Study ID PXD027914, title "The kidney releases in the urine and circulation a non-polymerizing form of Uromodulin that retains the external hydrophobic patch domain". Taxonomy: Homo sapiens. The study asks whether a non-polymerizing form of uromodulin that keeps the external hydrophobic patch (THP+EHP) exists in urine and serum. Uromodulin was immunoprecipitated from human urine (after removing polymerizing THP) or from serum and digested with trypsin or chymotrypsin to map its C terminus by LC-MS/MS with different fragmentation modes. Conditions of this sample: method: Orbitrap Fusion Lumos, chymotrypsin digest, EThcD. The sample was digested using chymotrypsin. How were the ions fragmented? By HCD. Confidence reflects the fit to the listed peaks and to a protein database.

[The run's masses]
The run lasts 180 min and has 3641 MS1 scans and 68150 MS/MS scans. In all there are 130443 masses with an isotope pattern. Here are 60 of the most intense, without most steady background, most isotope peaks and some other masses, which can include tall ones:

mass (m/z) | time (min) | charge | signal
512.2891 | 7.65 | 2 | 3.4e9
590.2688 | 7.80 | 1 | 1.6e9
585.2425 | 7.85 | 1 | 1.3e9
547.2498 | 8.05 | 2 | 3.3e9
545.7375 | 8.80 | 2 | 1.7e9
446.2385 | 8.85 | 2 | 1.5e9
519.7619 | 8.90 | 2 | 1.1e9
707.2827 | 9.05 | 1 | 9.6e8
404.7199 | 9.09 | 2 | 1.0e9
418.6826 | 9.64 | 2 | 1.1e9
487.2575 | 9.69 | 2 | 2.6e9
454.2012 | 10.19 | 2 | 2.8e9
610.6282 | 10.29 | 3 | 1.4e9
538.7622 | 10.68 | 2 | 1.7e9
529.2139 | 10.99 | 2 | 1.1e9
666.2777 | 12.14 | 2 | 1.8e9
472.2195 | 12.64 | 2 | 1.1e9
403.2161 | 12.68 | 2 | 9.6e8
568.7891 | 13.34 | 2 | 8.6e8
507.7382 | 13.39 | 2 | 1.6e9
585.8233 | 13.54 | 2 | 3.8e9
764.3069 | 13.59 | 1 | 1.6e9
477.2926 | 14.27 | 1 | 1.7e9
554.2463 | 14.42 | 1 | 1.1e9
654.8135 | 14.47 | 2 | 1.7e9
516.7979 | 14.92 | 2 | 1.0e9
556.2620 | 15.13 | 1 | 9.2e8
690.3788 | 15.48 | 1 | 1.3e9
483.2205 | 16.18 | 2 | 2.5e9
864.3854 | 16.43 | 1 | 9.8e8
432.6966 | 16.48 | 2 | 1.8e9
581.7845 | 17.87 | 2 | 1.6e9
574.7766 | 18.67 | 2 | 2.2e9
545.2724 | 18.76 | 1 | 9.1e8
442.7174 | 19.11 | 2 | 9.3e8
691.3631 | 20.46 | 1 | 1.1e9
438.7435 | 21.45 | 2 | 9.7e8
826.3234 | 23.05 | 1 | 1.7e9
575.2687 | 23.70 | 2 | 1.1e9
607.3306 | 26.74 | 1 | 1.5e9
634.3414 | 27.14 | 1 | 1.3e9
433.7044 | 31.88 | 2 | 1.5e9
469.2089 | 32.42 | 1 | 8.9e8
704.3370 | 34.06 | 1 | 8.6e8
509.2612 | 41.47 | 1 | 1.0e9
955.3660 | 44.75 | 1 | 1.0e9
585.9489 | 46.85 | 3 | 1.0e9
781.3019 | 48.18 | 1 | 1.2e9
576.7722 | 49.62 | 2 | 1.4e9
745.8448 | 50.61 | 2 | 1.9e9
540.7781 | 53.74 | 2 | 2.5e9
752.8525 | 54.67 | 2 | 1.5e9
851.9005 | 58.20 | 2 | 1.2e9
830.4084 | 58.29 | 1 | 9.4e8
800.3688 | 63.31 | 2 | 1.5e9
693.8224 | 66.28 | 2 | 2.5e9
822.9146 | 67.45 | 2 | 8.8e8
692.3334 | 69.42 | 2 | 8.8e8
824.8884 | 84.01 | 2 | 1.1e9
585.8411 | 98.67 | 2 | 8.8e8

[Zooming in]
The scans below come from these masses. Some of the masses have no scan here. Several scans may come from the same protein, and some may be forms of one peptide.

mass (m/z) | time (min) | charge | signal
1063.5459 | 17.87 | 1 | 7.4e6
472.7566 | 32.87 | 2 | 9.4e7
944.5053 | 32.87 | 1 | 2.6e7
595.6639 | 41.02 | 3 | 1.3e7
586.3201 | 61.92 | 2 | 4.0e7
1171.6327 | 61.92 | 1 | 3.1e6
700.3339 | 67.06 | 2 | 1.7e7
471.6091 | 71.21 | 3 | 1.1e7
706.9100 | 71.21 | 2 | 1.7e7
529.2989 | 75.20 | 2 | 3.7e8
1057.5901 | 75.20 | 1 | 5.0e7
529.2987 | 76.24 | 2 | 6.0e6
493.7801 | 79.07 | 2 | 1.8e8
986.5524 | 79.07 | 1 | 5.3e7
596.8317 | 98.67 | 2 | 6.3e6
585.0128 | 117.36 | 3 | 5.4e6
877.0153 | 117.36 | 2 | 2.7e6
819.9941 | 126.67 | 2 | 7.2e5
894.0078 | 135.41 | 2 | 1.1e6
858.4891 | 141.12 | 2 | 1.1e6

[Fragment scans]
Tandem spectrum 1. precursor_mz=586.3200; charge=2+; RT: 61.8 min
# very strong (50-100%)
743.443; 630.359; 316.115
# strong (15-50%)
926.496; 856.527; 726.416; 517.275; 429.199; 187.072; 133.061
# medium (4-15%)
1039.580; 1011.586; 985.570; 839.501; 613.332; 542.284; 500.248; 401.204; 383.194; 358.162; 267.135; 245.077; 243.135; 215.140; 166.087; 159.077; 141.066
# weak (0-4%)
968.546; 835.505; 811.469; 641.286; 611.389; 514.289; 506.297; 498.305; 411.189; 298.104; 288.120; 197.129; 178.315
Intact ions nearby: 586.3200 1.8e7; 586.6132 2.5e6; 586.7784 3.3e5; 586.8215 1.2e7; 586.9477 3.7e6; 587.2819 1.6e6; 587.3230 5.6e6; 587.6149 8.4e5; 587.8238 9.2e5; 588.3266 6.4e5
Peak assignments:
ion	m/z
y1 +N	133.061
y4 +RDL	517.275
y5 +I	630.359
y6 +I	743.443
y7 +I	856.527
y8 +E	985.570
b2 +AD	187.072
b3 +E	316.115
b4 +I	429.199
b5 +I	542.284
b7 +IR	811.469
b8 +D	926.496
b9 +L	1039.580
y4-NH3	500.248
y5-NH3	613.332
y6-NH3	726.416
y7-NH3	839.501
y8-NH3	968.546
b3-H2O	298.104
b4-H2O	411.189
a2	159.077
a3	288.120
a4	401.204
a5	514.289
a9	1011.586
internal-EI-CO	215.140
internal-EI	243.135
internal-DE	245.077
internal-DEI	358.162
internal-IIRD	498.305
Best hit: ADEIIIRDLN - 0.99

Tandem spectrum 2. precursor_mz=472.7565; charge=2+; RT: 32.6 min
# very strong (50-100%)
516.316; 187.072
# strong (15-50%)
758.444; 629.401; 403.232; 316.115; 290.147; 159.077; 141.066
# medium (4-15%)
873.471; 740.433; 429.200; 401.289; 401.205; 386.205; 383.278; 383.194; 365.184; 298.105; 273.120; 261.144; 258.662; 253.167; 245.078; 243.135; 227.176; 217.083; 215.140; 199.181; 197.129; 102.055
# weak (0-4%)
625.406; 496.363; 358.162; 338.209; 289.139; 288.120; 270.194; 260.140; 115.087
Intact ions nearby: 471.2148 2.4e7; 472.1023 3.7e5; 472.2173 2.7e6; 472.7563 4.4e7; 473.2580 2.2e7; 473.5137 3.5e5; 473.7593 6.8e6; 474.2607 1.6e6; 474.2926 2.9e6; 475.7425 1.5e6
Compared with scan 1, this peptide measures about 227.13 Da lighter. The peaks in common include scan 1's b2, b3 and b4. Shifted by that mass: that scan's y4 to 290.147 (y2 here), y5 to 403.232 (y3 here), y6 to 516.316 (y4 here), y7 to 629.401 (y5 here), y8 to 758.444 (y6 here).
Peak assignments:
ion	m/z
y2 +RD	290.147
y3 +I	403.232
y4 +I	516.316
y4²⁺	258.662
y5 +I	629.401
y6 +E	758.444
y7 +D	873.471
b2 +AD	187.072
b3 +E	316.115
b4 +I	429.200
y2-NH3	273.120
y3-NH3	386.205
y6-H2O	740.433
b3-H2O	298.105
a2	159.077
a3	288.120
a4	401.205
internal-II-CO	199.181
internal-EI-CO	215.140
internal-DE-CO	217.083
internal-II	227.176
internal-EI	243.135
internal-DE	245.078
internal-IR	270.194
internal-DEI	358.162
internal-IIR	383.278
internal-IIIR	496.363
imm. E	102.055
Best hit: ADEIIIRD - 0.99

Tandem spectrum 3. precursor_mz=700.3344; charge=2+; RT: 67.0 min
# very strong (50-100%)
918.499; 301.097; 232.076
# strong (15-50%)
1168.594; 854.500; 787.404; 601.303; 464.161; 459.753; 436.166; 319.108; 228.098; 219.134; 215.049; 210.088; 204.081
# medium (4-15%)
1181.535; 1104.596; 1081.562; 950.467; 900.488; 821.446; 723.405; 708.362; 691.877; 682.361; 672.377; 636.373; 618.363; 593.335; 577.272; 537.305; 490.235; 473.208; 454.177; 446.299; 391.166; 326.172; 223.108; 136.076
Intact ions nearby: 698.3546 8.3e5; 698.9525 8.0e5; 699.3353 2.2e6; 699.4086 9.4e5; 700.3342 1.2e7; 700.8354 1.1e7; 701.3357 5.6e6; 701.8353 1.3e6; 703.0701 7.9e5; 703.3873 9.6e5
Peak assignments:
ion	m/z
y2 +SL	219.134
y4 +KV	446.299
y5 +M(ox)	593.335
y6 +D	708.362
y7 +L	821.446
y8 +P	918.499
y8²⁺	459.753
y9 +Y	1081.562
y10 +S	1168.594
b2 +AC(cam)	232.076
b3 +S	319.108
b10	1181.535
y8-CH4SO	854.500
y8-H2O	900.488
y10-CH4SO	1104.596
b3-H2O	301.097
b4-H2O	464.161
a2	204.081
internal-PLD	326.172
internal-DM(ox)K	391.166
internal-PLDM(ox)	473.208
internal-DM(ox)KV	490.235
internal-PLDM(ox)K	601.303
imm. Y	136.076
Best hit: AC(cam)SYPLDM(ox)KVSL - 0.99

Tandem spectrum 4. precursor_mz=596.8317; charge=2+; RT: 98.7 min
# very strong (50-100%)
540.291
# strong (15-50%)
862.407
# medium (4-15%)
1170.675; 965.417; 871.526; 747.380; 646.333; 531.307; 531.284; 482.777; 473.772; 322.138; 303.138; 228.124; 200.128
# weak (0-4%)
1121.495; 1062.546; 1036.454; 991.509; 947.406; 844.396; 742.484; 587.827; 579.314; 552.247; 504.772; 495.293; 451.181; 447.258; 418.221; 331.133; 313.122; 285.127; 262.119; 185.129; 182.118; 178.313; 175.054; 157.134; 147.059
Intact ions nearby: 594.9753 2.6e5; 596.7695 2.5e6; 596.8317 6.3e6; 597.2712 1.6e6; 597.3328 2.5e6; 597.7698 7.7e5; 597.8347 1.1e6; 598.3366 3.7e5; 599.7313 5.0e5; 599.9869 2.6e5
Peak assignments:
ion	m/z
y6	742.484
y7 +E	871.526
y8²⁺ +D(na)	504.772
y9²⁺ +A	540.291
b2 +LA	185.129
b3 +D(na)	322.138
b4 +E	451.181
b8²⁺	473.772
b9²⁺ +D	531.284
y8-NH3	991.509
y9-NH3	1062.546
a2	157.134
prec-H2O²⁺	587.827
Best hit: LADEIIIRDL and a sodium ion in place of a proton (+21.982 Da), position not fixed by the fragments - 0.90

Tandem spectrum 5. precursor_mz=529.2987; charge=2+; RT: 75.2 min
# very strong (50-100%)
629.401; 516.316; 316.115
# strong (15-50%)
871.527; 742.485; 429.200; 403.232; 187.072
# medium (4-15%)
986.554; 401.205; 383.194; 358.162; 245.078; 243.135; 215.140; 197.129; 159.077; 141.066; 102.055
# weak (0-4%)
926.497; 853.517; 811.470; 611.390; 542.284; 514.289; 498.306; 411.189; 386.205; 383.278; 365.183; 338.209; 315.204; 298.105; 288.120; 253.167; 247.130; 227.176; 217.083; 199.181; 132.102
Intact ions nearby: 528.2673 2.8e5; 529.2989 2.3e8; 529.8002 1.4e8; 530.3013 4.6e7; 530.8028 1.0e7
Compared with scan 2, this peptide measures about 113.08 Da heavier. The peaks in common include that scan's b2, b3 and b4. Shifted by that mass, divided by the ion's charge: scan 2's y2 to 403.232 (y3 here), y3 to 516.316 (y4 here), y4 to 629.401 (y5 here), y4²⁺ to 315.204 (y5²⁺ here), y5 to 742.485 (y6 here).
Peak assignments:
ion	m/z
y1 +L	132.102
y2 +D	247.130
y3 +R	403.232
y4 +I	516.316
y5 +I	629.401
y5²⁺	315.204
y6 +I	742.485
y7 +E	871.527
y8 +D	986.554
b2 +AD	187.072
b3 +E	316.115
b4 +I	429.200
b5 +I	542.284
b7 +IR	811.470
b8 +D	926.497
y3-NH3	386.205
y4-H2O	498.306
y5-H2O	611.390
y7-H2O	853.517
b3-H2O	298.105
b4-H2O	411.189
a2	159.077
a3	288.120
a4	401.205
a5	514.289
internal-II-CO	199.181
internal-EI-CO	215.140
internal-DE-CO	217.083
internal-II	227.176
internal-EI	243.135
internal-DE	245.078
internal-DEI	358.162
internal-IIR	383.278
imm. E	102.055
Best hit: ADEIIIRDL - 0.99

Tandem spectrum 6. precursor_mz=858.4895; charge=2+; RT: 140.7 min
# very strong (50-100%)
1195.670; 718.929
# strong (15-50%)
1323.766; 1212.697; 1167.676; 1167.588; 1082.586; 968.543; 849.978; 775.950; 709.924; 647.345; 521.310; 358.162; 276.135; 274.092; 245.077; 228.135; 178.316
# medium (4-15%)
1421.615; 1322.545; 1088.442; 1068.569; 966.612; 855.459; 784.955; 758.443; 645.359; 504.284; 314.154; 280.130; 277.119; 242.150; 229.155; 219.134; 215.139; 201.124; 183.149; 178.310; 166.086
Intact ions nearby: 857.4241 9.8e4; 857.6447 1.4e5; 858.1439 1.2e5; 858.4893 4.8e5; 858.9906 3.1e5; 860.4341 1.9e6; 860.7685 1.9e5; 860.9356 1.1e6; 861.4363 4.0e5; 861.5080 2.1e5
Peak assignments:
ion	m/z
y1 +F	166.086
y2 +N	280.130
y4 +KI	521.310
b2 +DE	245.077
b3 +I	358.162
b7	855.459
b8 +L	968.543
b9 +N	1082.586
b10 +I	1195.670
b11 +K	1323.766
b12²⁺ +I	718.929
b13²⁺ +N	775.950
y4-NH3	504.284
b12-H2O²⁺	709.924
a10	1167.676
prec-NH3²⁺	849.978
internal-LN	228.135
Best hit: DEIIIRDLNIKINF - 0.99

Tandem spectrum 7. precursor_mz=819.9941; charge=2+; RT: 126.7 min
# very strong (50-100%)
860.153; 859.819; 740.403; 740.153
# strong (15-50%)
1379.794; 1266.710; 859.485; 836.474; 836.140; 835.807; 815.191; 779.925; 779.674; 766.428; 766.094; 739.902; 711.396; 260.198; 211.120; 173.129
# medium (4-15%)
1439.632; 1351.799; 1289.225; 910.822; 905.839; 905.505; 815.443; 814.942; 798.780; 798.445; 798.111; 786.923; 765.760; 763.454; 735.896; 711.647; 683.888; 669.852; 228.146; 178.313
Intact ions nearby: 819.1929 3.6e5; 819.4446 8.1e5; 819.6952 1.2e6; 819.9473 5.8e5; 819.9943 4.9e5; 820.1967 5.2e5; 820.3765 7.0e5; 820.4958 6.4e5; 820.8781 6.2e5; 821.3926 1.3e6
Peak assignments:
ion	m/z
y2 +KI	260.198
y13²⁺	763.454
b11	1266.710
b12 +I	1379.794
a12	1351.799
Best hit: LADEIIIRDLNIKI - 0.25

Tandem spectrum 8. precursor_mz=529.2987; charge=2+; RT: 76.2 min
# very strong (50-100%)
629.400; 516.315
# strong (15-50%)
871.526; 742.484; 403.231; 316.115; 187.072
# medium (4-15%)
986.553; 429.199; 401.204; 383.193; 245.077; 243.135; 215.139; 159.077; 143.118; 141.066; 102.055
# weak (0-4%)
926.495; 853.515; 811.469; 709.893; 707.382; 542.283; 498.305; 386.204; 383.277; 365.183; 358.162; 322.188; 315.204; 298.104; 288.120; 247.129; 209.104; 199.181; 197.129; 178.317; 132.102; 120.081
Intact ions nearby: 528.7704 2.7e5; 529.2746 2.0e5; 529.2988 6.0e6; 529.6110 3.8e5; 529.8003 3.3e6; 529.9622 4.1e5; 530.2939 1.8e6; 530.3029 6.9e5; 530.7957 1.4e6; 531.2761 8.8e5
The same precursor as scan 5. The peaks in common include scan 5's y2, y3, y4, y5, y5²⁺, y6, y7 and y8.
Peak assignments:
ion	m/z
y1 +L	132.102
y2 +D	247.129
y3 +R	403.231
y4 +I	516.315
y5 +I	629.400
y5²⁺	315.204
y6 +I	742.484
y7 +E	871.526
y8 +D	986.553
b2 +AD	187.072
b3 +E	316.115
b4 +I	429.199
b5 +I	542.283
b7 +IR	811.469
b8 +D	926.495
y3-NH3	386.204
y4-H2O	498.305
y7-H2O	853.515
b3-H2O	298.104
a2	159.077
a3	288.120
a4	401.204
internal-EI-CO	215.139
internal-EI	243.135
internal-DE	245.077
internal-DEI	358.162
internal-IIR	383.277
imm. E	102.055
Best hit: ADEIIIRDL - 0.99

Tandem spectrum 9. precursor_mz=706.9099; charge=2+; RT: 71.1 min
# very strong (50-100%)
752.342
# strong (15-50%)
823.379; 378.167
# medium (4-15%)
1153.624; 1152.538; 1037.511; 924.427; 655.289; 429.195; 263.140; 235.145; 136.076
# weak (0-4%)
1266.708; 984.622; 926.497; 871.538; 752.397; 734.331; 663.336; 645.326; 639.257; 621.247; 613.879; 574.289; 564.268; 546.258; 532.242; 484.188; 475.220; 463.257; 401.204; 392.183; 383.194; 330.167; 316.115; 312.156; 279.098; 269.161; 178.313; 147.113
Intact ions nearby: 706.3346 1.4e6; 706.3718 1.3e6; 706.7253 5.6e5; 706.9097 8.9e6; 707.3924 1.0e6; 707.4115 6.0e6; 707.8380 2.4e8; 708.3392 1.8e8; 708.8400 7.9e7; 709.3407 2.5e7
Relative to scan 1, the neutral mass is about 241.18 Da heavier. The peaks in common include that scan's b3, b4 and b8. Moved by the same mass: scan 1's y5 to 871.538 (y7 here), y6 to 984.622 (y8 here).
Peak assignments:
ion	m/z
y1 +K	147.113
y7	871.538
y8 +I	984.622
y10²⁺ +EI	613.879
b3 +ADE	316.115
b4 +I	429.195
b8	926.497
b10 +LN	1153.624
b11 +I	1266.708
a4	401.204
Best hit: ADEIIIRDLNIK - 0.90

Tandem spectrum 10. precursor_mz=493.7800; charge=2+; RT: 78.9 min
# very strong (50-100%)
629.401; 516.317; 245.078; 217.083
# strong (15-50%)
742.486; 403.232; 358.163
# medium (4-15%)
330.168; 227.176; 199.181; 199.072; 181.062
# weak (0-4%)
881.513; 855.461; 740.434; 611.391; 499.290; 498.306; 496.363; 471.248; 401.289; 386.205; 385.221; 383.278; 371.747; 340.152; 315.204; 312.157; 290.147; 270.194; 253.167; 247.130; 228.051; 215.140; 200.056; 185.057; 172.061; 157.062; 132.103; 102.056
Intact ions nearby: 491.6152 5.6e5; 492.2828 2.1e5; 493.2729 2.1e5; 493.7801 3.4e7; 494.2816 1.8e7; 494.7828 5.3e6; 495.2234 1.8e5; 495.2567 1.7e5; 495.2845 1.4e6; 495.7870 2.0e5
Compared with scan 5, the neutral mass is about 71.04 Da lighter. Shared peaks include that scan's y1, y2, y3, y4, y5, y5²⁺ and y6. Shifted by that mass: scan 5's b3 to 245.078 (b2 here), b4 to 358.163 (b3 here), b5 to 471.248 (b4 here), b7 to 740.434 (b6 here), b8 to 855.461 (b7 here).
Peak assignments:
ion	m/z
y1 +L	132.103
y2 +D	247.130
y3 +R	403.232
y4 +I	516.317
y5 +I	629.401
y5²⁺	315.204
y6 +I	742.486
y6²⁺	371.747
b2 +DE	245.078
b3 +I	358.163
b4 +I	471.248
b6 +IR	740.434
b7 +D	855.461
y3-H2O	385.221
y3-NH3	386.205
y4-H2O	498.306
y4-NH3	499.290
y5-H2O	611.391
b3-H2O	340.152
a2	217.083
a3	330.168
internal-II-CO	199.181
internal-II	227.176
internal-IR	270.194
internal-IIR	383.278
internal-IIIR	496.363
imm. E	102.056
Best hit: DEIIIRDL - 0.99

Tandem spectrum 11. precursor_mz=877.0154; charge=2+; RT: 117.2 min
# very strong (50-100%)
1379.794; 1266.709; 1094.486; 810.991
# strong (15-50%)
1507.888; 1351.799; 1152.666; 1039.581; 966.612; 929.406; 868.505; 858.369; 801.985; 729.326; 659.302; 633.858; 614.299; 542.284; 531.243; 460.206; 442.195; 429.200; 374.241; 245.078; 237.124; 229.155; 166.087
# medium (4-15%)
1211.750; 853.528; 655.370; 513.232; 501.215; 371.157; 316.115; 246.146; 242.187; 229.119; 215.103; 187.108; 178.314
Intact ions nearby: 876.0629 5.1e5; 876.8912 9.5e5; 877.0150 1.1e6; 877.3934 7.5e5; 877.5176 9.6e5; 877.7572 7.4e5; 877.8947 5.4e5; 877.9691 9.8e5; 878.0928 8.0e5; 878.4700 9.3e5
Peak assignments:
ion	m/z
y2 +IN	246.146
y3 +K	374.241
y10	1211.750
b4	429.200
b5 +I	542.284
b6 +I	655.370
b9 +IRD	1039.581
b10 +L	1152.666
b11 +N	1266.709
b11²⁺	633.858
b12 +I	1379.794
b13 +K	1507.888
b14²⁺ +I	810.991
y2-NH3	229.119
b14-H2O²⁺	801.985
a12	1351.799
prec-NH3²⁺	868.505
internal-IK	242.187
internal-DE	245.078
internal-ADE	316.115
Best hit: LADEIIIRDLNIKIN - 0.99

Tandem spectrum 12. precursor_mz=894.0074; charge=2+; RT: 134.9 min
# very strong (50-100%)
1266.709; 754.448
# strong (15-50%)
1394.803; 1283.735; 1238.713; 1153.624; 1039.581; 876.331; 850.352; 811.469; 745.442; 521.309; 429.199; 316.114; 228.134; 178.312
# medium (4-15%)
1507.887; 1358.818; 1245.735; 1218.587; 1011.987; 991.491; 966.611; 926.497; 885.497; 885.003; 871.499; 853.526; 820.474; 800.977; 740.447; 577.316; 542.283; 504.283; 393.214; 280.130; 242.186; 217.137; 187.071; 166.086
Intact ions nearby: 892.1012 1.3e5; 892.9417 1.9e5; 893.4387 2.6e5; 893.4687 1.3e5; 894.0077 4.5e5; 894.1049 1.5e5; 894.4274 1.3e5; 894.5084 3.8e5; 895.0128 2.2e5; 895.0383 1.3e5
Relative to scan 6, the neutral mass is about 71.04 Da heavier. Recurring here: scan 6's y1, y2 and y4. Moved by the same mass: that scan's b2 to 316.114 (b3 here), b3 to 429.199 (b4 here), b7 to 926.497 (b8 here), b8 to 1039.581 (b9 here), b9 to 1153.624 (b10 here).
Peak assignments:
ion	m/z
y1 +F	166.086
y2 +N	280.130
y3 +I	393.214
y4 +K	521.309
y10	1245.735
y11 +I	1358.818
y13²⁺ +EI	800.977
b2 +AD	187.071
b3 +E	316.114
b4 +I	429.199
b5 +I	542.283
b7 +IR	811.469
b8 +D	926.497
b9 +L	1039.581
b10 +N	1153.624
b10²⁺	577.316
b11 +I	1266.709
b12 +K	1394.803
b13 +I	1507.887
b13²⁺	754.448
y4-NH3	504.283
b13-H2O²⁺	745.442
a11	1238.713
prec-H2O²⁺	885.003
prec-NH3²⁺	885.497
internal-LN	228.134
internal-IK	242.186
Best hit: ADEIIIRDLNIKINF - 0.99

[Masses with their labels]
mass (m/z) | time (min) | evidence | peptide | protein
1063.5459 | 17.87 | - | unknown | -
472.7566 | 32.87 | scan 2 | ADEIIIRD | UMOD
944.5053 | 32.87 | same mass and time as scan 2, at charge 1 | ADEIIIRD | UMOD
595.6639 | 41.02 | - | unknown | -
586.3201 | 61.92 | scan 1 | ADEIIIRDLN | UMOD
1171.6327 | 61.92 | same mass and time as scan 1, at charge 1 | ADEIIIRDLN | UMOD
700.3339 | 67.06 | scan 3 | AC(cam)SYPLDM(ox)KVSL | UMOD
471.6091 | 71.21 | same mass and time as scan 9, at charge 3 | ADEIIIRDLNIK | UMOD
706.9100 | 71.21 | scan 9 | ADEIIIRDLNIK | UMOD
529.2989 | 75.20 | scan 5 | ADEIIIRDL | UMOD
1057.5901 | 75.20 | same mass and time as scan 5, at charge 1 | ADEIIIRDL | UMOD
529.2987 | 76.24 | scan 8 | ADEIIIRDL | UMOD
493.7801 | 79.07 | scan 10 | DEIIIRDL | UMOD
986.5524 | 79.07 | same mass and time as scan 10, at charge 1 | DEIIIRDL | UMOD
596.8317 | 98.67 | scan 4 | LADEIIIRDL plus a sodium ion in place of a proton (+21.982 Da), site not determined | UMOD
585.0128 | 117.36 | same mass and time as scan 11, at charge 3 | LADEIIIRDLNIKIN | UMOD
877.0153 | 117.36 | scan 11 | LADEIIIRDLNIKIN | UMOD
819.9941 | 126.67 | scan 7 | LADEIIIRDLNIKI (only a guess) | UMOD, if the peptide is right
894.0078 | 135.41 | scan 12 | ADEIIIRDLNIKINF | UMOD
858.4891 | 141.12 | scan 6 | DEIIIRDLNIKINF | UMOD

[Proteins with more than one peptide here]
- Scans 1, 2, 3, 4, 5, 6, 8, 9, 10, 11 and 12: 10 peptides of Uromodulin (UMOD, P07911). These scans cover residues 408-435 of its 640 residues. Scan 7 may belong here too.